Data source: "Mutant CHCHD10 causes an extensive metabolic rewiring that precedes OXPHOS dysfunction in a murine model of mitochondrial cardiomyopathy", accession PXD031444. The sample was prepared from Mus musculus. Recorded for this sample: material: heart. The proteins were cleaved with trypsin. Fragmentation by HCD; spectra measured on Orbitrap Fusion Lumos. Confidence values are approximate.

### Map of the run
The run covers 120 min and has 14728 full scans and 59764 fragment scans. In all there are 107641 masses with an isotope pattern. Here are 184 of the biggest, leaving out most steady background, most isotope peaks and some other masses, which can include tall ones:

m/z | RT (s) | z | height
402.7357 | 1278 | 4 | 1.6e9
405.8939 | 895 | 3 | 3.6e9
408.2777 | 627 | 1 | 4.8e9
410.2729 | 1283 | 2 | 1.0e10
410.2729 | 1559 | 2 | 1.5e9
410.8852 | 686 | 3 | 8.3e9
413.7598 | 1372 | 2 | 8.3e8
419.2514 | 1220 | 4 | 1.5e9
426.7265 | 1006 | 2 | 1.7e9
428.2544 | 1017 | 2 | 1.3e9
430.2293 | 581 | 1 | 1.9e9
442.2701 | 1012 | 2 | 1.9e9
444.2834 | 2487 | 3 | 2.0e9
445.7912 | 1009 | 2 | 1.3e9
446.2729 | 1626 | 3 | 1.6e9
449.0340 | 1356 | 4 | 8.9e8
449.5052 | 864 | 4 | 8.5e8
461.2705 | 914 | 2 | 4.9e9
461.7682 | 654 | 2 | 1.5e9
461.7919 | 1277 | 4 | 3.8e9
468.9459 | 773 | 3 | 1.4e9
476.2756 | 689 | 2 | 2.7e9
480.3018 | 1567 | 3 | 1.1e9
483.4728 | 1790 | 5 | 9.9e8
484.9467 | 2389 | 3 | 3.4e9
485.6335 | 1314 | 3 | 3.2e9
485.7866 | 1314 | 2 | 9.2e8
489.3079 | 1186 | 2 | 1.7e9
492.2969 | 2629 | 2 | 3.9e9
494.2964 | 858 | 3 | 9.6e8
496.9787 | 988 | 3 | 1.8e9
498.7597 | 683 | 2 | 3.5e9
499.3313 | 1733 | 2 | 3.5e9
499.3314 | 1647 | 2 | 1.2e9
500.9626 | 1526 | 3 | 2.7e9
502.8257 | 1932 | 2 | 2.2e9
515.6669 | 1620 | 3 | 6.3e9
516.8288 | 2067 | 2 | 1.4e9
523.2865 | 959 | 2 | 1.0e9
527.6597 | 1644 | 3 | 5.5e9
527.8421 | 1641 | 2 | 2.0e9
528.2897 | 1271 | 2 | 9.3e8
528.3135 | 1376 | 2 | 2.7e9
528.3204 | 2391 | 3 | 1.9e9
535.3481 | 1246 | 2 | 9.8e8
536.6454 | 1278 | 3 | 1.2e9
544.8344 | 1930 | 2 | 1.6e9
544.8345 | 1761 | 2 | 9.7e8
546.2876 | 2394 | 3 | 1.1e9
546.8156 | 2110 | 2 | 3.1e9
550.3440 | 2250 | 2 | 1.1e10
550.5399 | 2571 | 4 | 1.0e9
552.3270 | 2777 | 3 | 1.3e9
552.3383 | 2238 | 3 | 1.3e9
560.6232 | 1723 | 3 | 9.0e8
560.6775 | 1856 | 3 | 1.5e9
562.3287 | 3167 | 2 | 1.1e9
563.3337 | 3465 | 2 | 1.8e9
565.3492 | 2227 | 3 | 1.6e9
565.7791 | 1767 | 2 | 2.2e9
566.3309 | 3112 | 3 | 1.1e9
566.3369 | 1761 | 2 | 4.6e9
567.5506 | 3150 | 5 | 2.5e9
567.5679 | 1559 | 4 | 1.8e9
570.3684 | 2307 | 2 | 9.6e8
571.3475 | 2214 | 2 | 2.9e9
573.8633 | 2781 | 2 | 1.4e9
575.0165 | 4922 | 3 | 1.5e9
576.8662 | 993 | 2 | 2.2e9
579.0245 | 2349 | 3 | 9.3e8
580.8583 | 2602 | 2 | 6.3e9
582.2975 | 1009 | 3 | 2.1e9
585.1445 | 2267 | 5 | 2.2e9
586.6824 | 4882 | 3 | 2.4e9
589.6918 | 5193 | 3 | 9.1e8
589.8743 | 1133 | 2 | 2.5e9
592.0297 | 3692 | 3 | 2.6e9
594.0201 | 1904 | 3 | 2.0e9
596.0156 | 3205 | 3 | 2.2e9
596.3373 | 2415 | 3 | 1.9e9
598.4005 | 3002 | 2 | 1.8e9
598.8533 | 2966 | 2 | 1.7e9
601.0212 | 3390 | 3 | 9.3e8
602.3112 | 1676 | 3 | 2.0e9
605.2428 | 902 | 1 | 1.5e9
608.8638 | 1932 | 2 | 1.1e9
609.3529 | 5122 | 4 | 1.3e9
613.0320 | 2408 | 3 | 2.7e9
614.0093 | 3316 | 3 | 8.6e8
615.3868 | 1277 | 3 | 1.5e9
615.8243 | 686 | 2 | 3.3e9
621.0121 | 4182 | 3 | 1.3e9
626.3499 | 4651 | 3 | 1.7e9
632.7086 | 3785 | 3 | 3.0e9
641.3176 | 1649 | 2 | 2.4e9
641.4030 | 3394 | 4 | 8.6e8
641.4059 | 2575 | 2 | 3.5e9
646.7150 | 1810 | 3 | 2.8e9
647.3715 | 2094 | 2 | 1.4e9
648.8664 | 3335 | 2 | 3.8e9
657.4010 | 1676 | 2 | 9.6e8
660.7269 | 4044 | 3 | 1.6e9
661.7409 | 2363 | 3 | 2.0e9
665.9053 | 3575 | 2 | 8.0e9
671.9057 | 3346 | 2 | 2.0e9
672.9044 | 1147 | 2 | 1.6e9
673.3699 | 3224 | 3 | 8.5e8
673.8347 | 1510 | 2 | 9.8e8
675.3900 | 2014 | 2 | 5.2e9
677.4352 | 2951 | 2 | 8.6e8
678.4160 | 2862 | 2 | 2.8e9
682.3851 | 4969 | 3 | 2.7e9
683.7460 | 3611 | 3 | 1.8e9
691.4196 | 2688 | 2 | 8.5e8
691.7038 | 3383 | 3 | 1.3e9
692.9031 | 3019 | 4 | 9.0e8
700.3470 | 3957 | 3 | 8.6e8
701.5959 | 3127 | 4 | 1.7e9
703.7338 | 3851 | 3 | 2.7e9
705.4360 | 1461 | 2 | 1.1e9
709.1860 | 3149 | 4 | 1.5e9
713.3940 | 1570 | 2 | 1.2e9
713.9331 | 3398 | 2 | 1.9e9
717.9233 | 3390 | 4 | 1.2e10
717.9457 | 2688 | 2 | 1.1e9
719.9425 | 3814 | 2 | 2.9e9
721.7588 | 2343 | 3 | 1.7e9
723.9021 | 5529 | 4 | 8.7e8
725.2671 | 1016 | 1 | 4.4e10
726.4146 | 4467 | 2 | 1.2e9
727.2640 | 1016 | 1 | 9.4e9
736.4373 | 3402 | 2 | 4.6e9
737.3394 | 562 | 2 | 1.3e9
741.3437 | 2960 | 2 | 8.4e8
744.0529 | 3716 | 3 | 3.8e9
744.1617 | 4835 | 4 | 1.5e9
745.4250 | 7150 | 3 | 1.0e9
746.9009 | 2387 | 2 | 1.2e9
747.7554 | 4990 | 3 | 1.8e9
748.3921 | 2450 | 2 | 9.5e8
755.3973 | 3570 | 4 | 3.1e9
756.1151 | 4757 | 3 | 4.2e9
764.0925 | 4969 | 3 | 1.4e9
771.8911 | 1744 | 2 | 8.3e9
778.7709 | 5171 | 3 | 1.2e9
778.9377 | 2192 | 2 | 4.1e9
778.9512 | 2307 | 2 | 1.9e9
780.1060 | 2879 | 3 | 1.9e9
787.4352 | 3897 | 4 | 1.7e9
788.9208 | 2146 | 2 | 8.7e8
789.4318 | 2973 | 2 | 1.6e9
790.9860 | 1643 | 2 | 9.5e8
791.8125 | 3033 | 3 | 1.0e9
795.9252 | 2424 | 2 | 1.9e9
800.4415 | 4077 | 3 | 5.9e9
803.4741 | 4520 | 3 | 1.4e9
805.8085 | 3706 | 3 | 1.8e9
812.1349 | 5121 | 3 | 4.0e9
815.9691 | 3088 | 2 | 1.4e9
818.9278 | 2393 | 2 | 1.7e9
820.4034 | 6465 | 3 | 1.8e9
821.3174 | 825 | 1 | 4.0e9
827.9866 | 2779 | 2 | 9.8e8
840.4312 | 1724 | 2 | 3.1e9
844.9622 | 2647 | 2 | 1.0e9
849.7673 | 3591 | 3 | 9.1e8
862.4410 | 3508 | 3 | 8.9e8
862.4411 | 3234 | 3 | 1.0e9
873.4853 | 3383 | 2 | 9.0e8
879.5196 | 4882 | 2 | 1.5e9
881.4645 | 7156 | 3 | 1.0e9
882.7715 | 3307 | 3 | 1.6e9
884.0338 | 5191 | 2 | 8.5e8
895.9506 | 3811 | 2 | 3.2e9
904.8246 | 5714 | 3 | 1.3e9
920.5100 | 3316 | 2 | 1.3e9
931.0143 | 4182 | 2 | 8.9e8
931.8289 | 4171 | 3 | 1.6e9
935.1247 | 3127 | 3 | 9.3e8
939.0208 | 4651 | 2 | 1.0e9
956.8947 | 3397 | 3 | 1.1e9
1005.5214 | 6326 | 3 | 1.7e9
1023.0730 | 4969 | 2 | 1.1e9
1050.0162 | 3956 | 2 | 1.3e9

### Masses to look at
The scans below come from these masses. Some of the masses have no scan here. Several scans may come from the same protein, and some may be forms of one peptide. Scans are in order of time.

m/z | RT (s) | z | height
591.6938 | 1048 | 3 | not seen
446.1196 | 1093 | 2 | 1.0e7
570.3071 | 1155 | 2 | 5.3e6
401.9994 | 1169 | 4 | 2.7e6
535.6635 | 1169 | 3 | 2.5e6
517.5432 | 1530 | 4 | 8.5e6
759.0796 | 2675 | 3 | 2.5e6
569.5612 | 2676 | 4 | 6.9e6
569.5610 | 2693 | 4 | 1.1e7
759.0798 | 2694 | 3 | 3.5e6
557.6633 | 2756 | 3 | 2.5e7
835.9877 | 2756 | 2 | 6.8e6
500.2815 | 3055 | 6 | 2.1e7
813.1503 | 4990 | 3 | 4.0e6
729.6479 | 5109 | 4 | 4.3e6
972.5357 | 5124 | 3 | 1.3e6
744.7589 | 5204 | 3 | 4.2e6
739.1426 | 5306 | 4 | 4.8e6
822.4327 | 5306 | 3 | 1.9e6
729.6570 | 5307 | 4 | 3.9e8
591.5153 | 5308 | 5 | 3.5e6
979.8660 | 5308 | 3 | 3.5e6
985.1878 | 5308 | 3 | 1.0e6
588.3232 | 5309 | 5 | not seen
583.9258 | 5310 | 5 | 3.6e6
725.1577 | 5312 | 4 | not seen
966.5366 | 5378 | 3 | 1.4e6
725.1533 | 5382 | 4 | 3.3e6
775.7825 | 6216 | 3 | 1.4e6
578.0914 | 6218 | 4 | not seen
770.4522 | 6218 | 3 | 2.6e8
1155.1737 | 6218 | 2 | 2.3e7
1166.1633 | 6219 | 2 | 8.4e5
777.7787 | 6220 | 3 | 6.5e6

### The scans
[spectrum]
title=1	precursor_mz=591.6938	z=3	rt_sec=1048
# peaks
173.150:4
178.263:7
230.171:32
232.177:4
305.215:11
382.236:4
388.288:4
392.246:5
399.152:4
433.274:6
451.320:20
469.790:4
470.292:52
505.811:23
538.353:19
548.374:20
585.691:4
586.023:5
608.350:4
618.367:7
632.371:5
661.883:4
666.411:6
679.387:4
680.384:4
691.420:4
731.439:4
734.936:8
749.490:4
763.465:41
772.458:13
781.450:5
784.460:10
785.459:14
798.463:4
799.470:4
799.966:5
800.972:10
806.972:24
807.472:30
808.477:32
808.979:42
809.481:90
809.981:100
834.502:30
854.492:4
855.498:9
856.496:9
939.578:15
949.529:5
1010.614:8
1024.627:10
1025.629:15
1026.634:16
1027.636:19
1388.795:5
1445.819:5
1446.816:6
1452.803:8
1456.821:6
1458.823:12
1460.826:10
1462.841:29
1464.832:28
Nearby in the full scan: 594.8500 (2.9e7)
Annotated peaks: 451.320: y1 +K[TMTpro], 538.353: y2 +S, 666.411: y3 +Q, 763.465: y4 +P, 382.236: y4²⁺, 834.502: y5 +A, 949.529: y6 +D, 691.420: y7²⁺ +K[TMTpro], 392.246: b1 +[TMTpro]-S, 939.578: b3 +K[TMTpro]D, 470.292: b3²⁺, 1010.614: b4 +A, 505.811: b4²⁺, 618.367: b6²⁺ +PQ, 661.883: b7²⁺ +S, 585.691: precursor-H2O³⁺, 586.023: precursor-NH3³⁺, 305.215: whole tag
Best match: [TMTpro]-SK[TMTpro]DAPQSK[TMTpro]
Estimated confidence: 99%
Could also be: n/a
From: 2,4-dienoyl-CoA reductase [(3E)-enoyl-CoA-producing], mitochondrial (Decr1, Q9CQ62)

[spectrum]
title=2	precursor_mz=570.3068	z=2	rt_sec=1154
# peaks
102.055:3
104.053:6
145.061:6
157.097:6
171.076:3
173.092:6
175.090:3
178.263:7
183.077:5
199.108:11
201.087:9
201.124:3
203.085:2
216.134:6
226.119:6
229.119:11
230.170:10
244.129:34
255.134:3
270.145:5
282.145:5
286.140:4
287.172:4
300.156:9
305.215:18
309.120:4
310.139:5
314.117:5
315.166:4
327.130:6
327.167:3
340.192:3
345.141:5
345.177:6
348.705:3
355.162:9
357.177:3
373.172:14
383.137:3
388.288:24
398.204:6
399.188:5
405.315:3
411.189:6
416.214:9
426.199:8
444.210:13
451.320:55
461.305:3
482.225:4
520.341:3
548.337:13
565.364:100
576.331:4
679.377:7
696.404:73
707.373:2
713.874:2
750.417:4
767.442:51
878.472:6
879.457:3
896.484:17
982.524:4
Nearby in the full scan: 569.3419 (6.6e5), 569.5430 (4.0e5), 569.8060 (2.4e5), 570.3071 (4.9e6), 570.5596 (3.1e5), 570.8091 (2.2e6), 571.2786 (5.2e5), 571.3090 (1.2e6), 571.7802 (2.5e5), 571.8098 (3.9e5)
Annotated peaks: 451.320: y1 +K[TMTpro], 565.364: y2 +N, 696.404: y3 +M, 767.442: y4 +A, 896.484: y5 +E, 145.061: b2 +SG, 244.129: b3 +V, 373.172: b4 +E, 444.210: b5 +A, 548.337: y2-NH3, 679.377: y3-NH3, 750.417: y4-NH3, 878.472: y5-H2O, 879.457: y5-NH3, 226.119: b3-H2O, 355.162: b4-H2O, 426.199: b5-H2O, 216.134: a3, 345.177: a4, 416.214: a5, 157.097: internal-GV, 173.092: internal-EA-CO, 175.090: internal-AM-CO, 183.077: internal-EA-H2O, 201.087: internal-EA, 201.124: internal-VE-CO, 203.085: internal-AM, 229.119: internal-VE, 282.145: internal-VEA-H2O, 286.140: internal-GVE, 300.156: internal-VEA, 357.177: internal-GVEA, 102.055: Imm-E, 104.053: Imm-M, 305.215: whole tag
Best match: SGVEAMNK[TMTpro]
Estimated confidence: 99%
Could also be: n/a
From: 2,4-dienoyl-CoA reductase [(3E)-enoyl-CoA-producing], mitochondrial (Decr1, Q9CQ62)

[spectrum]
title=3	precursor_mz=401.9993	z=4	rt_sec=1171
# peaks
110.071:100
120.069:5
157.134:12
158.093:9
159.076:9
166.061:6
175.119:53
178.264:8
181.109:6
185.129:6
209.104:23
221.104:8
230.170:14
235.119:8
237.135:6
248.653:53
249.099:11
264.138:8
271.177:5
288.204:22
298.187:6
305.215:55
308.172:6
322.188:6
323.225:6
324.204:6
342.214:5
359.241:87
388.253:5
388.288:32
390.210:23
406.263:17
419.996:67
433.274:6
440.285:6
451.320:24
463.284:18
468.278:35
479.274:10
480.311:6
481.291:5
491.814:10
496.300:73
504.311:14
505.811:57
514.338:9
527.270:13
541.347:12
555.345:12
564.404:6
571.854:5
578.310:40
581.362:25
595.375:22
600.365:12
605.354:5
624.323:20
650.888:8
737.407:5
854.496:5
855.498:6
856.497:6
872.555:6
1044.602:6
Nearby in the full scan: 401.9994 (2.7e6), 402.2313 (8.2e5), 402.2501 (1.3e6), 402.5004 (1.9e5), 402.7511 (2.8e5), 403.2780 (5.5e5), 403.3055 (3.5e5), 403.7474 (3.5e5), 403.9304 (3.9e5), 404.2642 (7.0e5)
Annotated peaks: 175.119: y1 +R, 288.204: y2 +I, 359.241: y3 +A, 496.300: y4 +H, 248.653: y4²⁺, 298.187: y5²⁺ +V, 514.338: y6²⁺ +K[TMTpro], 571.854: y7²⁺ +N[Deamidated], 600.365: y8²⁺ +G, 406.263: b1 +[TMTpro]-T, 463.284: b2 +G, 578.310: b3 +N[Deamidated], 505.811: b4²⁺ +K[TMTpro], 555.345: b5²⁺ +V, 158.093: y1-NH3, 271.177: y2-NH3, 342.214: y3-NH3, 479.274: y4-NH3, 157.134: internal-AI-CO, 181.109: internal-HA-CO, 185.129: internal-AI, 209.104: internal-HA, 237.135: internal-VH, 308.172: internal-VHA, 322.188: internal-HAI, 110.071: Imm-H, 305.215: whole tag
Best match: [TMTpro]-TGN[Deamidated]K[TMTpro]VHAIR
Estimated confidence: 99%
Could also be: n/a
From: 2,4-dienoyl-CoA reductase [(3E)-enoyl-CoA-producing], mitochondrial (Decr1, Q9CQ62)

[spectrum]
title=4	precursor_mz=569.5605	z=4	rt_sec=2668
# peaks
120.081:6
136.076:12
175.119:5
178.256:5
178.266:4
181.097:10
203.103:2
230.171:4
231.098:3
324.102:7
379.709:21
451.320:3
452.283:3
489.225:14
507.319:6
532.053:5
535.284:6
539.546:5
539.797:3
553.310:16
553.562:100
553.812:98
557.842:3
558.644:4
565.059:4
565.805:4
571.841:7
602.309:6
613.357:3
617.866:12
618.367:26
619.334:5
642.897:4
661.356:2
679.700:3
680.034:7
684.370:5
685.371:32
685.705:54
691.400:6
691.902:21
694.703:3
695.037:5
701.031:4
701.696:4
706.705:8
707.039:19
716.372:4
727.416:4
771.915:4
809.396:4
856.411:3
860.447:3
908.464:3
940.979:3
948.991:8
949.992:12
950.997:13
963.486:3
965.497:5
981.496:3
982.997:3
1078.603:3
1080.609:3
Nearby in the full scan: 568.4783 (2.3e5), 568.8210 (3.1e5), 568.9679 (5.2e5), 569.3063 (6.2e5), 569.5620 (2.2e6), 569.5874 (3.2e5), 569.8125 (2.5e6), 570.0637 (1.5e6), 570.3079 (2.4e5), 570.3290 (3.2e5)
Annotated peaks: 175.119: y1 +R, 489.225: y4 +PC[Carbamidomethyl]G, 602.309: y5 +I, 379.709: y6²⁺ +R, 452.283: b1 +[TMTpro]-F, 507.319: b3²⁺ +EK[TMTpro], 571.841: b4²⁺ +E, 558.644: b8³⁺, 856.411: y7-NH3, 553.562: precursor-CH4SO⁴⁺, 565.059: precursor-H2O⁴⁺, 120.081: Imm-F, 553.812: precursor-CH4SO⁴⁺ iso1
Best match: [TMTpro]-FEK[TMTpro]EM[Oxidation]IDRIPC[Carbamidomethyl]GR
Estimated confidence: 90%
Could also be: n/a
From: 2,4-dienoyl-CoA reductase [(3E)-enoyl-CoA-producing], mitochondrial (Decr1, Q9CQ62)

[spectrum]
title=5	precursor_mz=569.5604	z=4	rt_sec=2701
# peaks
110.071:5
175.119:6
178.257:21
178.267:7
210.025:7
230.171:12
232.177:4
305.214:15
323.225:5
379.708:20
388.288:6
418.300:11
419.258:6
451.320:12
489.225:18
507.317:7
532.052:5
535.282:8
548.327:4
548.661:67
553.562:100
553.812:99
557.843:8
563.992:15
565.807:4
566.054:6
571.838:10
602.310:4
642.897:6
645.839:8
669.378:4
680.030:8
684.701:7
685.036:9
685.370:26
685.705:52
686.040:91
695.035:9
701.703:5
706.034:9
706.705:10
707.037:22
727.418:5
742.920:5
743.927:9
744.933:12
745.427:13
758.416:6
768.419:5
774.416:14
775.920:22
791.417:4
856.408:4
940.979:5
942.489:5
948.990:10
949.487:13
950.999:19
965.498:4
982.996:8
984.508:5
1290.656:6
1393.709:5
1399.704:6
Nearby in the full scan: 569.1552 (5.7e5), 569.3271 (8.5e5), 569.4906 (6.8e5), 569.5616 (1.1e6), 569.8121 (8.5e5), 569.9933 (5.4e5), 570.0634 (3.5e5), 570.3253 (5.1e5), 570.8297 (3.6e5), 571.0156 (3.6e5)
Same precursor as scan 4. Shared peaks include scan 4's b3²⁺, b4²⁺, y1, y4, y5 and y6²⁺.
Annotated peaks: 175.119: y1 +R, 489.225: y4 +PC[Carbamidomethyl]G, 602.310: y5 +I, 758.416: y6 +R, 379.708: y6²⁺, 507.317: b3²⁺ +[TMTpro]-FEK[TMTpro], 571.838: b4²⁺ +E, 856.408: y7-NH3, 553.562: precursor-CH4SO⁴⁺, 305.214: whole tag, 553.812: precursor-CH4SO⁴⁺ iso1
Best match: [TMTpro]-FEK[TMTpro]EM[Oxidation]IDRIPC[Carbamidomethyl]GR
Estimated confidence: 90%
Could also be: n/a
From: 2,4-dienoyl-CoA reductase [(3E)-enoyl-CoA-producing], mitochondrial (Decr1, Q9CQ62)

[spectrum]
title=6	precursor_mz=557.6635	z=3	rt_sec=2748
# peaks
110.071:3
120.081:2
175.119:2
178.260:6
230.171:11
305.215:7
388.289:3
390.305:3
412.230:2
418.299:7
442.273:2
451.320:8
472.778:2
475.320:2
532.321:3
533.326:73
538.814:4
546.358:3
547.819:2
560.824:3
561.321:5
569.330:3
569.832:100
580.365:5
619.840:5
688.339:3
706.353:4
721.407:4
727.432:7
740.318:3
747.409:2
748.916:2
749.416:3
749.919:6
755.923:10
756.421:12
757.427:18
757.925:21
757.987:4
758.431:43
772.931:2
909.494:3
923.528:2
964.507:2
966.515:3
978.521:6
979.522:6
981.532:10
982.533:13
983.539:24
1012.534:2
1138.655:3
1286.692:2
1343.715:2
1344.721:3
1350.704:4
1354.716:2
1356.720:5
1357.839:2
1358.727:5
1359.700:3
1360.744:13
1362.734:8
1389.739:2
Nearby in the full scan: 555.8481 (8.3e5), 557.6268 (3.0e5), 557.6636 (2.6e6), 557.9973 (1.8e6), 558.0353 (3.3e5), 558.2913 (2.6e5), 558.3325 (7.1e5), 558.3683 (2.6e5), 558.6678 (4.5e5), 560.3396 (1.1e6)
Annotated peaks: 451.320: y1 +K[TMTpro], 580.365: y2 +E, 727.432: y3 +F, 442.273: y4²⁺ +R, 1138.655: y7 +PTG, 569.832: y7²⁺, 418.299: b1 +[TMTpro]-L, 533.326: b2 +D, 472.778: b6²⁺, 923.528: y5-NH3, 560.824: y7-H2O²⁺, 561.321: y7-NH3²⁺, 390.305: a1, 412.230: internal-PTGR, 688.339: internal-PTGRFE, 120.081: Imm-F, 305.215: whole tag
Best match: [TMTpro]-LDPTGRFEK[TMTpro]
Estimated confidence: 99%
Could also be: n/a
From: 2,4-dienoyl-CoA reductase [(3E)-enoyl-CoA-producing], mitochondrial (Decr1, Q9CQ62)

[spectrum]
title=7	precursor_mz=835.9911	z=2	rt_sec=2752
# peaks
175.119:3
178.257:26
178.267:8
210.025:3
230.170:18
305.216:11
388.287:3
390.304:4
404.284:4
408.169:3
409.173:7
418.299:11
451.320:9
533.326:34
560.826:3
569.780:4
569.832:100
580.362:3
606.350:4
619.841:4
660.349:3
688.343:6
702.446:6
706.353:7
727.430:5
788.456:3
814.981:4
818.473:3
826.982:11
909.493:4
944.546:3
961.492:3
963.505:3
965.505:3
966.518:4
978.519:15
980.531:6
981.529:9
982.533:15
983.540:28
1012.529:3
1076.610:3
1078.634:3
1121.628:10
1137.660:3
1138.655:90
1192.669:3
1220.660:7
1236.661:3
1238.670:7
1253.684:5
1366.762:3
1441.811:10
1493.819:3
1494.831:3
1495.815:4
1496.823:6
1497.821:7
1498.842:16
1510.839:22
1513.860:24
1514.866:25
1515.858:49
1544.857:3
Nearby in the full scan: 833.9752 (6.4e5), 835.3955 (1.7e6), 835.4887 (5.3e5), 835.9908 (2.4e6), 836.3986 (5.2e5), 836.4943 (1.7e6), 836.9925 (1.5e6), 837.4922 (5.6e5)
The same neutral mass as scan 6, in a different charge state and at about the same time. The peaks in common include scan 6's b1, b2, y1, y2, y3, y7 and y7²⁺.
Annotated peaks: 451.320: y1 +K[TMTpro], 580.362: y2 +E, 727.430: y3 +F, 1138.655: y7, 569.832: y7²⁺, 1253.684: y8 +D, 418.299: b1 +[TMTpro]-L, 533.326: b2 +D, 944.546: b6, 1220.660: b8 +FE, 1121.628: y7-NH3, 560.826: y7-H2O²⁺, 1236.661: y8-NH3, 390.304: a1, 1192.669: a8, 826.982: precursor-H2O²⁺, 688.343: internal-PTGRFE, 305.216: whole tag
Best match: [TMTpro]-LDPTGRFEK[TMTpro]
Estimated confidence: 99%
Could also be: n/a
From: 2,4-dienoyl-CoA reductase [(3E)-enoyl-CoA-producing], mitochondrial (Decr1, Q9CQ62)

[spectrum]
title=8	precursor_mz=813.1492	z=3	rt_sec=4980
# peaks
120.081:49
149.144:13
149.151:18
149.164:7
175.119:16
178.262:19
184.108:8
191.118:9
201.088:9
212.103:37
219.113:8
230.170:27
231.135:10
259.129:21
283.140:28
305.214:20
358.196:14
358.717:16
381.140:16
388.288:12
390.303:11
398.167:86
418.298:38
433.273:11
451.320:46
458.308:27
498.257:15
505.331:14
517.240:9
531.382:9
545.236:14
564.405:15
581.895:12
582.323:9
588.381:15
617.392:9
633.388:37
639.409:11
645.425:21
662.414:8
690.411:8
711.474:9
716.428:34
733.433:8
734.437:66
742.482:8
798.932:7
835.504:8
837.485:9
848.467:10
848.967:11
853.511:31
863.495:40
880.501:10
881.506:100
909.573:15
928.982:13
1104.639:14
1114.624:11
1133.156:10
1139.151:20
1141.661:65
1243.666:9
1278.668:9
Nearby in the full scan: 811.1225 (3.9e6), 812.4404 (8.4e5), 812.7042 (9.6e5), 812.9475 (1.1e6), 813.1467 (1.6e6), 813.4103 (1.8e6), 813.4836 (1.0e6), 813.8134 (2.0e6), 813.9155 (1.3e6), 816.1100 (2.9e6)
Annotated peaks: 175.119: y1 +R, 458.308: y4 +GLI, 1114.624: y9, 1243.666: y10 +E, 662.414: b6²⁺, 305.214: whole tag
Best match: [TMTpro]-KVTK[TMTpro]EEWDIIEGLIR
Estimated confidence: 30%
Could also be: K[TMTpro]VTK[TMTpro]EEWDIIEGLIR (prob. 5%); other (prob. 65%)
Too few site-determining ions to place the modification firmly.
From: 2,4-dienoyl-CoA reductase [(3E)-enoyl-CoA-producing], mitochondrial (Decr1, Q9CQ62), if the peptide is right

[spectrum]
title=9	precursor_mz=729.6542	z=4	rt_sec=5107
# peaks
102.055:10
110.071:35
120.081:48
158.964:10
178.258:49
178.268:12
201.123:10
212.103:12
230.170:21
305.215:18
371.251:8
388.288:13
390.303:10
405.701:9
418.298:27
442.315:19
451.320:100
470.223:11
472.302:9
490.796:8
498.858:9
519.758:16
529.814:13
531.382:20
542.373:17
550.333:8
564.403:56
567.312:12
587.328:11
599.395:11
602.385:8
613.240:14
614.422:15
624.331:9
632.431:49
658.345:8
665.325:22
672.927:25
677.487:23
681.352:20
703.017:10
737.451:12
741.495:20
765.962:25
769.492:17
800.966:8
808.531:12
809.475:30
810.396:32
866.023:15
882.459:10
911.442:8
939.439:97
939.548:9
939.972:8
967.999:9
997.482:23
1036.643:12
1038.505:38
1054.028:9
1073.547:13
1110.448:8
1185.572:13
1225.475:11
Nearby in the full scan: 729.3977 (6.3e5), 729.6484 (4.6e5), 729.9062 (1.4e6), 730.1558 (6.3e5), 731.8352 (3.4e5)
Annotated peaks: 451.320: y1 +K[TMTpro], 442.315: y2²⁺ +K[TMTpro], 498.858: y3²⁺ +L, 542.373: y4²⁺ +S, 599.395: y5²⁺ +N, 672.927: y6²⁺ +F, 737.451: y7²⁺ +E, 765.962: y8²⁺ +G, 809.475: y9²⁺ +S, 866.023: y10²⁺ +L, 939.548: y11²⁺ +F, 567.312: b2 +[TMTpro]-FD, 624.331: b3 +G, 681.352: b4 +G, 810.396: b5 +E, 939.439: b6 +E, 1038.505: b7 +V, 1185.572: b8 +F, 800.966: y9-NH3²⁺, 911.442: a6, 201.123: internal-LS, 102.055: Imm-E, 120.081: Imm-F, 305.215: whole tag
Best match: [TMTpro]-FDGGEEVFLSGEFNSLK[TMTpro]K[TMTpro]
Estimated confidence: 99%
Could also be: n/a
From: 2,4-dienoyl-CoA reductase [(3E)-enoyl-CoA-producing], mitochondrial (Decr1, Q9CQ62)

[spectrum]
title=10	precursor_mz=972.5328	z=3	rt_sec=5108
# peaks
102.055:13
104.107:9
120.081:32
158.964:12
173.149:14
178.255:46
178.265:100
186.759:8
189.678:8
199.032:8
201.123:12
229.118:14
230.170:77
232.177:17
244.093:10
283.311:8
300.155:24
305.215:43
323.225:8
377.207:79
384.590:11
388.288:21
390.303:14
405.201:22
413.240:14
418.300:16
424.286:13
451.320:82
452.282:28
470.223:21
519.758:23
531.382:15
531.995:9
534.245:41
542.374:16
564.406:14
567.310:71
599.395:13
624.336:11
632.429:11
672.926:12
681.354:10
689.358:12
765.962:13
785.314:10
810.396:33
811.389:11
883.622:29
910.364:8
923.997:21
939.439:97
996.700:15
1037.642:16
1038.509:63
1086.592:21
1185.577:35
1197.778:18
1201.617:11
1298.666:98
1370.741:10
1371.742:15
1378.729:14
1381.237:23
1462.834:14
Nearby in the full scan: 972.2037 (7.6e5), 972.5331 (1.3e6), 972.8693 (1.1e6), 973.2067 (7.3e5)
The same neutral mass as scan 9, at another charge and at about the same time. Recurring here: scan 9's b6, b7, b8, y1, y4²⁺, y5²⁺, y6²⁺ and y8²⁺.
Annotated peaks: 451.320: y1 +K[TMTpro], 883.622: y2 +K[TMTpro], 996.700: y3 +L, 542.374: y4²⁺ +S, 1197.778: y5 +N, 599.395: y5²⁺, 672.926: y6²⁺ +F, 765.962: y8²⁺ +GE, 452.282: b1 +[TMTpro]-F, 567.310: b2 +D, 624.336: b3 +G, 681.354: b4 +G, 810.396: b5 +E, 939.439: b6 +E, 1038.509: b7 +V, 1185.577: b8 +F, 1298.666: b9 +L, 424.286: a1, 201.123: internal-LS, 229.118: internal-EV, 244.093: internal-GGE, 102.055: Imm-E, 120.081: Imm-F, 305.215: whole tag
Best match: [TMTpro]-FDGGEEVFLSGEFNSLK[TMTpro]K[TMTpro]
Estimated confidence: 90%
Could also be: n/a
From: 2,4-dienoyl-CoA reductase [(3E)-enoyl-CoA-producing], mitochondrial (Decr1, Q9CQ62)

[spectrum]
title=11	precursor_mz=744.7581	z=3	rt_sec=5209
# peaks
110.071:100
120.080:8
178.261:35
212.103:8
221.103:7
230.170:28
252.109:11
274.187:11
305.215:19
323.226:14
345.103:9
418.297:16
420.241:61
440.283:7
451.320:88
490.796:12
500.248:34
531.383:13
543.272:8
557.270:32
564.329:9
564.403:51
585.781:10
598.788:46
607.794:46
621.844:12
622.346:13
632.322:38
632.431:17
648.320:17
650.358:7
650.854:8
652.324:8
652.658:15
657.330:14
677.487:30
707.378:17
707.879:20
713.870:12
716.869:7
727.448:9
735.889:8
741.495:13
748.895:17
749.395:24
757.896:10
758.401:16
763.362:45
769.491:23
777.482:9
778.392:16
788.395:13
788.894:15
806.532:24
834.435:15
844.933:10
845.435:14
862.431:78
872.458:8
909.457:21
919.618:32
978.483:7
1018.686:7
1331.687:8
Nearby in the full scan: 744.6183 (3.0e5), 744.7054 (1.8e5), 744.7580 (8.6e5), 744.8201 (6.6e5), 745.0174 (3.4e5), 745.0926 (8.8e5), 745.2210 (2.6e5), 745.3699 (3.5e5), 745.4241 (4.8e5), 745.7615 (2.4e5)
Annotated peaks: 451.320: y1 +K[TMTpro], 564.403: y2 +I, 677.487: y3 +L, 806.532: y4 +E, 919.618: y5 +L, 1018.686: y6 +V, 420.241: b1 +[TMTpro]-D, 632.322: b3 +PD, 763.362: b4 +M, 862.431: b5 +V, 500.248: b6²⁺ +H, 557.270: b7²⁺ +N, 607.794: b8²⁺ +T, 657.330: b9²⁺ +V, 713.870: b10²⁺ +L, 778.392: b11²⁺ +E, 598.788: b8-H2O²⁺, 648.320: b9-H2O²⁺, 834.435: a5, 252.109: internal-HN, 110.071: Imm-H, 305.215: whole tag
Best match: [TMTpro]-DPDMVHNTVLELIK[TMTpro]
Estimated confidence: 99%
Could also be: n/a
From: 2,4-dienoyl-CoA reductase [(3E)-enoyl-CoA-producing], mitochondrial (Decr1, Q9CQ62)

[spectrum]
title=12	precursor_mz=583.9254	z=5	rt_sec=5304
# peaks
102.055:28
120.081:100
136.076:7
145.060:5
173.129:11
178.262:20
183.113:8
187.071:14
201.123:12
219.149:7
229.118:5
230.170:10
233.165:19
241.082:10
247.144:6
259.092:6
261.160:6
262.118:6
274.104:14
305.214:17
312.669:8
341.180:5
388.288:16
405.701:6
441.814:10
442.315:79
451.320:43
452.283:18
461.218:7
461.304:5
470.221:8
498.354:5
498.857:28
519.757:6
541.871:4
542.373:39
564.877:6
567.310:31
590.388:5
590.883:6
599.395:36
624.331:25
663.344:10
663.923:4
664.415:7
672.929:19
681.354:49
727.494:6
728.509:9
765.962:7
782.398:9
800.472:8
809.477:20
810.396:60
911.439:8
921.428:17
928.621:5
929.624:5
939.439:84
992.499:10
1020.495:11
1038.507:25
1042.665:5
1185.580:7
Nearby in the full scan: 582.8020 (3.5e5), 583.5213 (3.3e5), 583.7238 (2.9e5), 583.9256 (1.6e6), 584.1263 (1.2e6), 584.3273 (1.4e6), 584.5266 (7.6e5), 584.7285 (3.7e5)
Same neutral mass as scan 9, in a different charge state, but 3 min later. The peaks in common include scan 9's y1, y2²⁺, y3²⁺, y4²⁺, y5²⁺, y6²⁺, y8²⁺ and y9²⁺.
Annotated peaks: 451.320: y1 +K[TMTpro], 442.315: y2²⁺ +K[TMTpro], 498.857: y3²⁺ +L, 542.373: y4²⁺ +S, 599.395: y5²⁺ +N, 672.929: y6²⁺ +F, 765.962: y8²⁺ +GE, 809.477: y9²⁺ +S, 452.283: b1 +[TMTpro]-F, 567.310: b2 +D, 624.331: b3 +G, 681.354: b4 +G, 810.396: b5 +E, 939.439: b6 +E, 1038.507: b7 +V, 1185.580: b8 +F, 590.388: y5-H2O²⁺, 590.883: y5-NH3²⁺, 663.923: y6-H2O²⁺, 664.415: y6-NH3²⁺, 800.472: y9-H2O²⁺, 663.344: b4-H2O, 921.428: b6-H2O, 1020.495: b7-H2O, 782.398: a5, 911.439: a6, 145.060: internal-SG, 173.129: internal-LS-CO, 183.113: internal-LS-H2O, 187.071: internal-GE, 201.123: internal-LS, 219.149: internal-VF-CO, 229.118: internal-EV, 233.165: internal-FL-CO, 241.082: internal-EE-H2O, 247.144: internal-VF, 259.092: internal-EE, 261.160: internal-FL, 262.118: internal-FN, 274.104: internal-SGE, 102.055: Imm-E, 120.081: Imm-F, 305.214: whole tag
Best match: [TMTpro]-FDGGEEVFLSGEFNSLK[TMTpro]K[TMTpro]
Estimated confidence: 99%
Could also be: n/a
From: 2,4-dienoyl-CoA reductase [(3E)-enoyl-CoA-producing], mitochondrial (Decr1, Q9CQ62)

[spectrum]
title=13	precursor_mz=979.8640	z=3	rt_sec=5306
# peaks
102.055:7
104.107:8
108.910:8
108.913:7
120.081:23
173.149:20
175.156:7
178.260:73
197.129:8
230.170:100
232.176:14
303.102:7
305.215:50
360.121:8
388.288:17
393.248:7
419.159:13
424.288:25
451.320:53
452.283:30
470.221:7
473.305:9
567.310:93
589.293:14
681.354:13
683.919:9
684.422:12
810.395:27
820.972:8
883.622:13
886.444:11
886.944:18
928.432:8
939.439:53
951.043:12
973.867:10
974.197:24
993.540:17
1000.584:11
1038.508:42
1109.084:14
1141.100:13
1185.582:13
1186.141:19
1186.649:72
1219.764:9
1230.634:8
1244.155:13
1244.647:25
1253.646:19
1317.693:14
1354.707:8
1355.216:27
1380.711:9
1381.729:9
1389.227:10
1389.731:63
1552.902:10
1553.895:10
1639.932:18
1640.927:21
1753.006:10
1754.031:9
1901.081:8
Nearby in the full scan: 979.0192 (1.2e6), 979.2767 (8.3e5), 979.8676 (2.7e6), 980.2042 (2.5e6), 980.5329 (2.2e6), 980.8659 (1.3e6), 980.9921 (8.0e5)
Annotated peaks: no ion series assigned
Best match: no confident match

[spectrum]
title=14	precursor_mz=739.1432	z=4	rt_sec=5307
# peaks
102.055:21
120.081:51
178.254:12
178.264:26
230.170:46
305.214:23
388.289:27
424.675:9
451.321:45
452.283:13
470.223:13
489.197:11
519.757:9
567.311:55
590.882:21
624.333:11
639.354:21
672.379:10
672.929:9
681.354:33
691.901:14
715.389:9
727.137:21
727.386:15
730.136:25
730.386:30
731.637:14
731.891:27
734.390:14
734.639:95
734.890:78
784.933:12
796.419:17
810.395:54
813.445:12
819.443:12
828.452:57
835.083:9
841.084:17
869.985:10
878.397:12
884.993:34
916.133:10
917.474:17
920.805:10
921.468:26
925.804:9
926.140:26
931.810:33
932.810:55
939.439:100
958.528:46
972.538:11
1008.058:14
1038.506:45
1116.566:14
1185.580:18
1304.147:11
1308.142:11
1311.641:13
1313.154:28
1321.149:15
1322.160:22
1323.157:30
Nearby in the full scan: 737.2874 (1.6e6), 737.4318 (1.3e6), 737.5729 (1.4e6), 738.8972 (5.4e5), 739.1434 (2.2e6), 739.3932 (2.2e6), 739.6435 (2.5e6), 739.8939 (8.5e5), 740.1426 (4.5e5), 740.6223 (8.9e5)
Compared with scan 12, the neutral mass is about 37.95 Da heavier. The peaks in common include that scan's b3, b4, b5, b6, b7, b8, y1 and y6²⁺. Moved by the same mass, divided by the ion's charge: that scan's y8²⁺ to 784.933, y9²⁺ to 828.452.
Annotated peaks: 451.321: y1 +K[TMTpro], 672.929: y6²⁺, 784.933: y8²⁺ +GE[Cation:Ca], 828.452: y9²⁺ +S, 884.993: y10²⁺ +L, 958.528: y11²⁺ +F, 639.354: y11³⁺, 1008.058: y12²⁺ +V, 672.379: y12³⁺, 715.389: y13³⁺ +E, 796.419: y16³⁺ +GGE, 452.283: b1 +[TMTpro]-F, 567.311: b2 +D, 624.333: b3 +G, 681.354: b4 +G, 810.395: b5 +E, 939.439: b6 +E, 1038.506: b7 +V, 1185.580: b8 +F, 590.882: y5-NH3²⁺, 819.443: y9-H2O²⁺, 734.639: precursor-H2O⁴⁺, 734.890: precursor-NH3⁴⁺, 102.055: Imm-E, 120.081: Imm-F, 305.214: whole tag
Best match: [TMTpro]-FDGGEEVFLSGEFNSLK[TMTpro]K[TMTpro] + a calcium ion in place of two protons (+37.947 Da) (site open)
Estimated confidence: 90%
Could also be: n/a
From: 2,4-dienoyl-CoA reductase [(3E)-enoyl-CoA-producing], mitochondrial (Decr1, Q9CQ62)

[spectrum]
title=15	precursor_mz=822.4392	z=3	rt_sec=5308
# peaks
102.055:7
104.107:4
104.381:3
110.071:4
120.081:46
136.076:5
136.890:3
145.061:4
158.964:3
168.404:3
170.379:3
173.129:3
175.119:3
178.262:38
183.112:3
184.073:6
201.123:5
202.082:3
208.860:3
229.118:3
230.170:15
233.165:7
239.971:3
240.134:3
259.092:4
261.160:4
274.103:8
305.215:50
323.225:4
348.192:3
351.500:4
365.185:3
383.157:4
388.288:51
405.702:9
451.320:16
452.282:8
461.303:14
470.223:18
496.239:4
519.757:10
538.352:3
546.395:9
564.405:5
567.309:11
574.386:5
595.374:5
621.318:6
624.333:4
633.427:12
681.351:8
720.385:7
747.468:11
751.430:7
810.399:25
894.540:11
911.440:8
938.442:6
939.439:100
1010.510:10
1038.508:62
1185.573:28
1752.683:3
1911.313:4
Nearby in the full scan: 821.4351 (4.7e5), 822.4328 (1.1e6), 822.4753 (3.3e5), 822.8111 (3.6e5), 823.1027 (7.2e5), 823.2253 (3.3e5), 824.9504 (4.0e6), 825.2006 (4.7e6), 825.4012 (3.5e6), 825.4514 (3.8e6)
Against scan 10, the neutral mass is about 450.28 Da lighter. Recurring here: that scan's b2, b3, b4, b5, b6, b7, b8 and y1.
Annotated peaks: 451.320: y1 +K[TMTpro], 564.405: y2 +L, 633.427: y3 +S[Dehydrated], 747.468: y4 +N, 894.540: y5 +F, 452.282: b1 +[TMTpro]-F, 567.309: b2 +D, 624.333: b3 +G, 681.351: b4 +G, 810.399: b5 +E, 939.439: b6 +E, 1038.508: b7 +V, 1185.573: b8 +F, 546.395: y2-H2O, 911.440: a6, 1010.510: a7, 145.061: internal-SG, 173.129: internal-LS-CO, 183.112: internal-S[Dehydrated]L, 184.073: internal-NS[Dehydrated], 201.123: internal-LS, 229.118: internal-EV, 233.165: internal-FL-CO, 259.092: internal-EE, 261.160: internal-FL, 274.103: internal-SGE, 348.192: internal-FLS, 102.055: Imm-E, 120.081: Imm-F, 305.215: whole tag
Best match: [TMTpro]-FDGGEEVFLSGEFNS[Dehydrated]LK[TMTpro]
Estimated confidence: 90%
Could also be: n/a
From: 2,4-dienoyl-CoA reductase [(3E)-enoyl-CoA-producing], mitochondrial (Decr1, Q9CQ62)

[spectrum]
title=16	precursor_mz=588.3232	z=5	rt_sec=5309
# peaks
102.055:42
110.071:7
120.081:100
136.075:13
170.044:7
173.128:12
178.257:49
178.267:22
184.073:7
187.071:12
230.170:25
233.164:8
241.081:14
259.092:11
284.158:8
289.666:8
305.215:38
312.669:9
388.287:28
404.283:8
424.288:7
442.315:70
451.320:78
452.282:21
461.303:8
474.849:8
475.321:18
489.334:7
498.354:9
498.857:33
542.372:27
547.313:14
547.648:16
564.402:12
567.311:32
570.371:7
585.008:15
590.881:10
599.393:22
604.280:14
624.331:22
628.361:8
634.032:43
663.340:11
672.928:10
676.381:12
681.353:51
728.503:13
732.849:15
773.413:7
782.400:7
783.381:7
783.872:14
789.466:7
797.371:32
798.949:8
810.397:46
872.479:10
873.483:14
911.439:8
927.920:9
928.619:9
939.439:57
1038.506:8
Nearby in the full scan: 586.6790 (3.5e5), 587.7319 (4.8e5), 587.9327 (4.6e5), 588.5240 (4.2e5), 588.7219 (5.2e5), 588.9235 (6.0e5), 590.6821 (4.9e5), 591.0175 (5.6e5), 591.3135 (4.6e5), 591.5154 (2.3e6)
Compared with scan 12, this peptide measures about 21.99 Da heavier. Shared peaks include scan 12's b6, b7, y1, y2²⁺, y3²⁺, y4²⁺, y5²⁺ and y6²⁺.
Annotated peaks: 451.320: y1 +K[TMTpro], 442.315: y2²⁺ +K[TMTpro], 498.857: y3²⁺ +L, 542.372: y4²⁺ +S, 599.393: y5²⁺ +N, 672.928: y6²⁺ +F, 547.313: y9³⁺ +SGE[Cation:Na], 585.008: y10³⁺ +L, 634.032: y11³⁺ +F, 452.282: b1 +[TMTpro]-F, 567.311: b2 +D, 624.331: b3 +G, 681.353: b4 +G, 810.397: b5 +E, 939.439: b6 +E, 1038.506: b7 +V, 590.881: y5-NH3²⁺, 663.340: b4-H2O, 424.288: a1, 782.400: a5, 911.439: a6, 187.071: internal-GE, 241.081: internal-EE-H2O, 259.092: internal-EE, 102.055: Imm-E, 120.081: Imm-F, 305.215: whole tag, 547.648: y9³⁺ iso1
Best match: [TMTpro]-FDGGEEVFLSGEFNSLK[TMTpro]K[TMTpro], carrying a sodium ion in place of a proton (+21.982 Da) at an undetermined site
Estimated confidence: 90%
Could also be: n/a
From: 2,4-dienoyl-CoA reductase [(3E)-enoyl-CoA-producing], mitochondrial (Decr1, Q9CQ62)

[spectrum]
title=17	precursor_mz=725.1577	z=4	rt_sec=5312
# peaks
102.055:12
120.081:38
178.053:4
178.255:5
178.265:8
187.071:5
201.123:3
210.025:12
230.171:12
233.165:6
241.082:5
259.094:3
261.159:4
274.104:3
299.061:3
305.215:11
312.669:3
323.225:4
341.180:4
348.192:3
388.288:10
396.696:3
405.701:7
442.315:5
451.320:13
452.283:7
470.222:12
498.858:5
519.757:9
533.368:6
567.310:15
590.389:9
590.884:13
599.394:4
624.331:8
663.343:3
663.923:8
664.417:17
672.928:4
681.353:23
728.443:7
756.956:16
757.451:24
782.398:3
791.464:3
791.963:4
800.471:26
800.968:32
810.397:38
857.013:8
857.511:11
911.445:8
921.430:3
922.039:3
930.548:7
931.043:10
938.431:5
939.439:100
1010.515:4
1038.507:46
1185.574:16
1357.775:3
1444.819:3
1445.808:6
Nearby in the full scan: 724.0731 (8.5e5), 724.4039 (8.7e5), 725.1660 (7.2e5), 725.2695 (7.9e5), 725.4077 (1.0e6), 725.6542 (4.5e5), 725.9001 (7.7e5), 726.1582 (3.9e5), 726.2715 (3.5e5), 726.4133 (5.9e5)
Annotated peaks: no ion series assigned
Best match: not identified

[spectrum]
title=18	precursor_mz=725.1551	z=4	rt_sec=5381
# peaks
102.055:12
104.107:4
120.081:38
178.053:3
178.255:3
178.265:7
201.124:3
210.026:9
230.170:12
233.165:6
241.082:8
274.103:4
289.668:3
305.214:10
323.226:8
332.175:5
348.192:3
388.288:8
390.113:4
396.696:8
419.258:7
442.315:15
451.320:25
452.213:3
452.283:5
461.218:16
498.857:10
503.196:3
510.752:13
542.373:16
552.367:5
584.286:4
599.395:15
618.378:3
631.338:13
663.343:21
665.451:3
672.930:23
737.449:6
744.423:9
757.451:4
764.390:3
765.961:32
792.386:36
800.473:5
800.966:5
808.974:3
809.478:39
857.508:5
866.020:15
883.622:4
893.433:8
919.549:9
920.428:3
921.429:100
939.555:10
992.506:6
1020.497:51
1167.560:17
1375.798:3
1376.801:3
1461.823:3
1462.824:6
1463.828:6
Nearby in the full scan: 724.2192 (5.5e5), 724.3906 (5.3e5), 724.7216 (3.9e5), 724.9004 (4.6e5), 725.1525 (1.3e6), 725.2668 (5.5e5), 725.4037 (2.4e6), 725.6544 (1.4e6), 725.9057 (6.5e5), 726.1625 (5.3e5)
Relative to scan 10, the neutral mass is about 17.99 Da lighter. Shared peaks include that scan's b1, y1, y2, y4²⁺, y5²⁺, y6²⁺ and y8²⁺.
Annotated peaks: 451.320: y1 +K[TMTpro], 883.622: y2 +K[TMTpro], 442.315: y2²⁺, 498.857: y3²⁺ +L, 542.373: y4²⁺ +S, 599.395: y5²⁺ +N, 672.930: y6²⁺ +F, 737.449: y7²⁺ +E, 765.961: y8²⁺ +G, 809.478: y9²⁺ +S, 866.020: y10²⁺ +L, 939.555: y11²⁺ +F, 452.283: b1 +[TMTpro]-F, 663.343: b4 +D[Dehydrated]GG, 792.386: b5 +E, 921.429: b6 +E, 1020.497: b7 +V, 1167.560: b8 +F, 757.451: y8-NH3²⁺, 800.473: y9-H2O²⁺, 800.966: y9-NH3²⁺, 857.508: y10-NH3²⁺, 764.390: a5, 893.433: a6, 992.506: a7, 201.124: internal-LS, 274.103: internal-SGE, 348.192: internal-FLS, 102.055: Imm-E, 120.081: Imm-F, 305.214: whole tag
Best match: [TMTpro]-FD[Dehydrated]GGEEVFLSGEFNSLK[TMTpro]K[TMTpro]
Estimated confidence: 85%
Could also be: other (prob. 15%)
From: 2,4-dienoyl-CoA reductase [(3E)-enoyl-CoA-producing], mitochondrial (Decr1, Q9CQ62)

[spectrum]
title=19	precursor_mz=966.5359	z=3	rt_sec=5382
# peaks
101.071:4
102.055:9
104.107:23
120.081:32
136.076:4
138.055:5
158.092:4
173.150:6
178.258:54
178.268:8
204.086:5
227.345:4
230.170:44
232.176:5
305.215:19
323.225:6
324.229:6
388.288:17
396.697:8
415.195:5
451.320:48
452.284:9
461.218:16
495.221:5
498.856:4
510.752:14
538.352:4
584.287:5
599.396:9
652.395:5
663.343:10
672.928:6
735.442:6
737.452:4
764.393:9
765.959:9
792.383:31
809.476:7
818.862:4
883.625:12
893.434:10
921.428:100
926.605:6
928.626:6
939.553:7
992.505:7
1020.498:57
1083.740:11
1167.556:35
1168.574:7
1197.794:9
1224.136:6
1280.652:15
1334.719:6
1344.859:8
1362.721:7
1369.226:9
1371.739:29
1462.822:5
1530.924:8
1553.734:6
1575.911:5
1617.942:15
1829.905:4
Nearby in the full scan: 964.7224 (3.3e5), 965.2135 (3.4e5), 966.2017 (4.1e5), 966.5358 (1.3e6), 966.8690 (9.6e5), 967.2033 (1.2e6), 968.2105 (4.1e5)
Same neutral mass as scan 18, in a different charge state and at about the same time. The peaks in common include scan 18's y2, y3²⁺, y5²⁺, y6²⁺, y7²⁺, y8²⁺, y9²⁺ and y11²⁺.
Annotated peaks: 451.320: y1 +K[TMTpro], 883.625: y2 +K[TMTpro], 498.856: y3²⁺ +L, 1083.740: y4 +S, 1197.794: y5 +N, 599.396: y5²⁺, 1344.859: y6 +F, 672.928: y6²⁺, 737.452: y7²⁺ +E, 1530.924: y8 +G, 765.959: y8²⁺, 1617.942: y9 +S, 809.476: y9²⁺, 939.553: y11²⁺ +FL, 452.284: b1 +[TMTpro]-F, 663.343: b4 +D[Dehydrated]GG, 792.383: b5 +E, 921.428: b6 +E, 1020.498: b7 +V, 1167.556: b8 +F, 1280.652: b9 +L, 1553.734: b12 +SGE, 1224.136: b17²⁺, 764.393: a5, 893.434: a6, 992.505: a7, 102.055: Imm-E, 120.081: Imm-F, 305.215: whole tag
Best match: [TMTpro]-FD[Dehydrated]GGEEVFLSGEFNSLK[TMTpro]K[TMTpro]
Estimated confidence: 80%
Could also be: other (prob. 20%)
From: 2,4-dienoyl-CoA reductase [(3E)-enoyl-CoA-producing], mitochondrial (Decr1, Q9CQ62), if the peptide is right

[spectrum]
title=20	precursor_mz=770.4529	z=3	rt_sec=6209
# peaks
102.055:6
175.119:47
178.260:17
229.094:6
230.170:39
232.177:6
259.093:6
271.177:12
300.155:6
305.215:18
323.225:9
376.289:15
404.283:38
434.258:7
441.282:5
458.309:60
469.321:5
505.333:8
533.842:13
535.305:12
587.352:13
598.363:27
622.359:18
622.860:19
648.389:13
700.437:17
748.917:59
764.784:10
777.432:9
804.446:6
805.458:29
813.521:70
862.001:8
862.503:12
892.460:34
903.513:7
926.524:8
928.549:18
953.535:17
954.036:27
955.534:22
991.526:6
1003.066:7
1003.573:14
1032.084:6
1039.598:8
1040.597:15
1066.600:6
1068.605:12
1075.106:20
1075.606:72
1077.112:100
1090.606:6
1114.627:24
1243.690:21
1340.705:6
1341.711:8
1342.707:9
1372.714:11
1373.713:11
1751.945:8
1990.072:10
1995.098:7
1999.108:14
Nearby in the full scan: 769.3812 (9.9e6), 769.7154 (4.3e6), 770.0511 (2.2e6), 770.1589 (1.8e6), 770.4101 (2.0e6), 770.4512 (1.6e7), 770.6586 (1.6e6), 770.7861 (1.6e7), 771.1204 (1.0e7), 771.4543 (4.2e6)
Annotated peaks: 175.119: y1 +R, 458.309: y4 +GLI, 587.352: y5 +E, 700.437: y6 +I, 813.521: y7 +I, 928.549: y8 +D, 1114.627: y9 +W, 1372.714: y11 +EE, 953.535: y13²⁺ +TK[TMTpro], 404.283: b1 +[TMTpro]-V, 505.333: b2 +T, 469.321: b3²⁺ +K[TMTpro], 533.842: b4²⁺ +E, 598.363: b5²⁺ +E, 748.917: b7²⁺ +WD, 805.458: b8²⁺ +I, 862.001: b9²⁺ +I, 926.524: b10²⁺ +E, 271.177: y2-NH3, 441.282: y4-NH3, 1003.066: b12-NH3²⁺, 376.289: a1, 259.093: internal-EE, 300.155: internal-IEG, 102.055: Imm-E, 305.215: whole tag, 862.503: b9²⁺ iso1, 954.036: y13²⁺ iso1, 1003.573: b12-NH3²⁺ iso1, 1373.713: y11 iso1
Best match: [TMTpro]-VTK[TMTpro]EEWDIIEGLIR
Estimated confidence: 99%
Could also be: n/a
From: 2,4-dienoyl-CoA reductase [(3E)-enoyl-CoA-producing], mitochondrial (Decr1, Q9CQ62)

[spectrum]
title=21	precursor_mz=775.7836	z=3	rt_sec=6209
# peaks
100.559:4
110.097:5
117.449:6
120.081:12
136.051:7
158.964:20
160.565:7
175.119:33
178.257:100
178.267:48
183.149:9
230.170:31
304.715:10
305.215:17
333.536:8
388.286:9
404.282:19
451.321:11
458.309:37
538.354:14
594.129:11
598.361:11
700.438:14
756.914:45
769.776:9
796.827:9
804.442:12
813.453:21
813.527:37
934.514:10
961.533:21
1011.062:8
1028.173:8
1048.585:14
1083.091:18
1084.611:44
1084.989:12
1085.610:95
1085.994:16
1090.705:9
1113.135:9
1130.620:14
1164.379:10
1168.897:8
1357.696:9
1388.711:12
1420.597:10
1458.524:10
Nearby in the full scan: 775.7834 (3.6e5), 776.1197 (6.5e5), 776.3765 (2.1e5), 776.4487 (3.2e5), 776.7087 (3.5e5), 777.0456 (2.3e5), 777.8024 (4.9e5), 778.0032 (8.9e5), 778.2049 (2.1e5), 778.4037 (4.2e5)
Compared with scan 20, the neutral mass is about 15.99 Da heavier. The peaks in common include scan 20's b1, b5²⁺, y1, y4, y6 and y7. Shifted by that mass, divided by the ion's charge: that scan's b7²⁺ to 756.914, b8²⁺ to 813.453, b10²⁺ to 934.514, y9 to 1130.620, y11 to 1388.711.
Annotated peaks: 175.119: y1 +R, 458.309: y4 +GLI, 700.438: y6 +IE, 813.527: y7 +I, 1130.620: y9 +W[Oxidation]D, 1388.711: y11 +EE, 961.533: y13²⁺ +TK[TMTpro], 404.282: b1 +[TMTpro]-V, 598.361: b5²⁺, 756.914: b7²⁺ +W[Oxidation]D, 813.453: b8²⁺ +I, 934.514: b10²⁺ +IE, 804.442: b8-H2O²⁺, 1011.062: b12-NH3²⁺, 769.776: precursor-H2O³⁺, 305.215: whole tag
Best match: [TMTpro]-VTK[TMTpro]EEW[Oxidation]DIIEGLIR
Estimated confidence: 75%
Could also be: other (prob. 25%)
From: 2,4-dienoyl-CoA reductase [(3E)-enoyl-CoA-producing], mitochondrial (Decr1, Q9CQ62), if the peptide is right

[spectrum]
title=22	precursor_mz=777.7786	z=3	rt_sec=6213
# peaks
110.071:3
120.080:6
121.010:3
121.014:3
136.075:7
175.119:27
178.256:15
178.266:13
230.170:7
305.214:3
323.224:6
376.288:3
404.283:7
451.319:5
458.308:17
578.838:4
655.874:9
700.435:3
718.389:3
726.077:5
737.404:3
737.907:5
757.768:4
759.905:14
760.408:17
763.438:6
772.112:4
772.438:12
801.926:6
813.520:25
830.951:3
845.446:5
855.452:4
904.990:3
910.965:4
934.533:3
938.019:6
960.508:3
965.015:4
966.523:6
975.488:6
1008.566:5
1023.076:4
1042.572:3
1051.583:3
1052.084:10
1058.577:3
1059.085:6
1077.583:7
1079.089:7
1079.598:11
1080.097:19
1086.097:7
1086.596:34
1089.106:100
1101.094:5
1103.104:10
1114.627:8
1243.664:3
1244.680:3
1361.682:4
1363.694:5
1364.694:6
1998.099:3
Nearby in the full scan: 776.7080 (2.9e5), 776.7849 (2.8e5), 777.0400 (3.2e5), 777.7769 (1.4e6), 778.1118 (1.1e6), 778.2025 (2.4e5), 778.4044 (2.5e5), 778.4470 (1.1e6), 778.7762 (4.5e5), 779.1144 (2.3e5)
Compared with scan 20, this peptide measures about 21.98 Da heavier. The peaks in common include scan 20's b1, y1, y4, y6, y7 and y9. Moved by the same mass, divided by the ion's charge: scan 20's b7²⁺ to 759.905.
Annotated peaks: 175.119: y1 +R, 458.308: y4 +GLI, 700.435: y6 +IE, 813.520: y7 +I, 1114.627: y9 +WD, 1243.664: y10 +E, 404.283: b1 +[TMTpro]-V, 759.905: b7²⁺, 904.990: y12-H2O²⁺, 376.288: a1, 305.214: whole tag, 760.408: b7²⁺ iso1
Best match: [TMTpro]-VTK[TMTpro]EEWDIIEGLIR plus a sodium ion in place of a proton (+21.982 Da), site not determined
Estimated confidence: 90%
Could also be: n/a
From: 2,4-dienoyl-CoA reductase [(3E)-enoyl-CoA-producing], mitochondrial (Decr1, Q9CQ62)

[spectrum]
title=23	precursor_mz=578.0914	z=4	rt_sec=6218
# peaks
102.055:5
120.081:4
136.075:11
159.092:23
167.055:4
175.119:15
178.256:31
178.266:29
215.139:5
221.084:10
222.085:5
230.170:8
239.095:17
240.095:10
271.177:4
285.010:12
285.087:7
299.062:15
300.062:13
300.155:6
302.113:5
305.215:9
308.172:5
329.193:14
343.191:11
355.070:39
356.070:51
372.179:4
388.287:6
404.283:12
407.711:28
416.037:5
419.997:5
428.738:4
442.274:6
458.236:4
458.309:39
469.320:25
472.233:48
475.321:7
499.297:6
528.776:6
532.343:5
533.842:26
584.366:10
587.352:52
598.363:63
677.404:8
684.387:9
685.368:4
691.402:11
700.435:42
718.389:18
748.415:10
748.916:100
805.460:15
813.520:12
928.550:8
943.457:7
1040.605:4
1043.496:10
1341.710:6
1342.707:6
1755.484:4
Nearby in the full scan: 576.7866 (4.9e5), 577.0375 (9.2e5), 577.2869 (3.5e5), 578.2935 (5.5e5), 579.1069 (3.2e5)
The same neutral mass as scan 20, in a different charge state and at about the same time. Shared peaks include scan 20's b7²⁺, b8²⁺, y1, y4, y5, y6, y7 and y8.
Annotated peaks: 175.119: y1 +R, 458.309: y4 +GLI, 587.352: y5 +E, 700.435: y6 +I, 813.520: y7 +I, 928.550: y8 +D, 404.283: b1 +[TMTpro]-V, 469.320: b3²⁺ +TK[TMTpro], 533.842: b4²⁺ +E, 598.363: b5²⁺ +E, 691.402: b6²⁺ +W, 748.916: b7²⁺ +D, 805.460: b8²⁺ +I, 271.177: y2-NH3, 300.155: internal-IEG, 302.113: internal-WD, 102.055: Imm-E, 159.092: Imm-W, 305.215: whole tag
Best match: [TMTpro]-VTK[TMTpro]EEWDIIEGLIR
Estimated confidence: 99%
Could also be: n/a
From: 2,4-dienoyl-CoA reductase [(3E)-enoyl-CoA-producing], mitochondrial (Decr1, Q9CQ62)

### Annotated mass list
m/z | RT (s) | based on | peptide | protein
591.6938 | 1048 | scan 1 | [TMTpro]-SK[TMTpro]DAPQSK[TMTpro] | Decr1
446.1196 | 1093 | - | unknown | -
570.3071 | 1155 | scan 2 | SGVEAMNK[TMTpro] | Decr1
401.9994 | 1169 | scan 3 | [TMTpro]-TGN[Deamidated]K[TMTpro]VHAIR | Decr1
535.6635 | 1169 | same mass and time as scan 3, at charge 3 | [TMTpro]-TGN[Deamidated]K[TMTpro]VHAIR | Decr1
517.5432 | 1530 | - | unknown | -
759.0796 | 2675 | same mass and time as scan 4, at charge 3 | [TMTpro]-FEK[TMTpro]EM[Oxidation]IDRIPC[Carbamidomethyl]GR | Decr1
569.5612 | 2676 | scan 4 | [TMTpro]-FEK[TMTpro]EM[Oxidation]IDRIPC[Carbamidomethyl]GR | Decr1
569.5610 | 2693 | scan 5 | [TMTpro]-FEK[TMTpro]EM[Oxidation]IDRIPC[Carbamidomethyl]GR | Decr1
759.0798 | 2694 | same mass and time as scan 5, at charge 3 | [TMTpro]-FEK[TMTpro]EM[Oxidation]IDRIPC[Carbamidomethyl]GR | Decr1
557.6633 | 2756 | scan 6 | [TMTpro]-LDPTGRFEK[TMTpro] | Decr1
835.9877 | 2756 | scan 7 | [TMTpro]-LDPTGRFEK[TMTpro] | Decr1
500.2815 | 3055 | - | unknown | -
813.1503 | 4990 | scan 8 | [TMTpro]-KVTK[TMTpro]EEWDIIEGLIR (only a guess) | Decr1, if the peptide is right
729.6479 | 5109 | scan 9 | [TMTpro]-FDGGEEVFLSGEFNSLK[TMTpro]K[TMTpro] | Decr1
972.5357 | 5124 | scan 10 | [TMTpro]-FDGGEEVFLSGEFNSLK[TMTpro]K[TMTpro] | Decr1
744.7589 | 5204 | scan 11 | [TMTpro]-DPDMVHNTVLELIK[TMTpro] | Decr1
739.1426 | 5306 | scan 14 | [TMTpro]-FDGGEEVFLSGEFNSLK[TMTpro]K[TMTpro] with a calcium ion in place of two protons (+37.947 Da); the site is not settled | Decr1
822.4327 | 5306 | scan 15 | [TMTpro]-FDGGEEVFLSGEFNS[Dehydrated]LK[TMTpro] | Decr1
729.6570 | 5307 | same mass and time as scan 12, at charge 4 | [TMTpro]-FDGGEEVFLSGEFNSLK[TMTpro]K[TMTpro] | Decr1
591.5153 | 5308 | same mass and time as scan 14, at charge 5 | [TMTpro]-FDGGEEVFLSGEFNSLK[TMTpro]K[TMTpro] plus a calcium ion in place of two protons (+37.947 Da), site not determined | Decr1
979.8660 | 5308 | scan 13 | unknown | -
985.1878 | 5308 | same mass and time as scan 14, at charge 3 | [TMTpro]-FDGGEEVFLSGEFNSLK[TMTpro]K[TMTpro] and a calcium ion in place of two protons (+37.947 Da), position not fixed by the fragments | Decr1
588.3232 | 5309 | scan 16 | [TMTpro]-FDGGEEVFLSGEFNSLK[TMTpro]K[TMTpro], carrying a sodium ion in place of a proton (+21.982 Da) at an undetermined site | Decr1
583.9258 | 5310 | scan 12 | [TMTpro]-FDGGEEVFLSGEFNSLK[TMTpro]K[TMTpro] | Decr1
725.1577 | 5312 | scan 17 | unknown | -
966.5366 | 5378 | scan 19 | [TMTpro]-FD[Dehydrated]GGEEVFLSGEFNSLK[TMTpro]K[TMTpro] (uncertain) | Decr1, if the peptide is right
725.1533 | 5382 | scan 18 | [TMTpro]-FD[Dehydrated]GGEEVFLSGEFNSLK[TMTpro]K[TMTpro] | Decr1
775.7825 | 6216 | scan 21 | [TMTpro]-VTK[TMTpro]EEW[Oxidation]DIIEGLIR (uncertain) | Decr1, if the peptide is right
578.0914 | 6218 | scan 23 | [TMTpro]-VTK[TMTpro]EEWDIIEGLIR | Decr1
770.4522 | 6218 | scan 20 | [TMTpro]-VTK[TMTpro]EEWDIIEGLIR | Decr1
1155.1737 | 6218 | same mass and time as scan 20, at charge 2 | [TMTpro]-VTK[TMTpro]EEWDIIEGLIR | Decr1
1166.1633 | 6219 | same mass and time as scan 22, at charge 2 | [TMTpro]-VTK[TMTpro]EEWDIIEGLIR with a sodium ion in place of a proton (+21.982 Da) (unlocalised) | Decr1
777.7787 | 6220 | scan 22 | [TMTpro]-VTK[TMTpro]EEWDIIEGLIR + a sodium ion in place of a proton (+21.982 Da) (site open) | Decr1

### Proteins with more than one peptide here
- Scans 1, 2, 3, 4, 5, 6, 7, 9, 10, 11, 12, 14, 15, 16, 18, 20, 22 and 23: 9 peptides of 2,4-dienoyl-CoA reductase [(3E)-enoyl-CoA-producing], mitochondrial (Decr1, Q9CQ62). These scans cover residues 35-42, 107-115, 120-133, 215-222, 252-270 and 299-330 of its 335 residues. Scans 8, 19 and 21 may belong here too.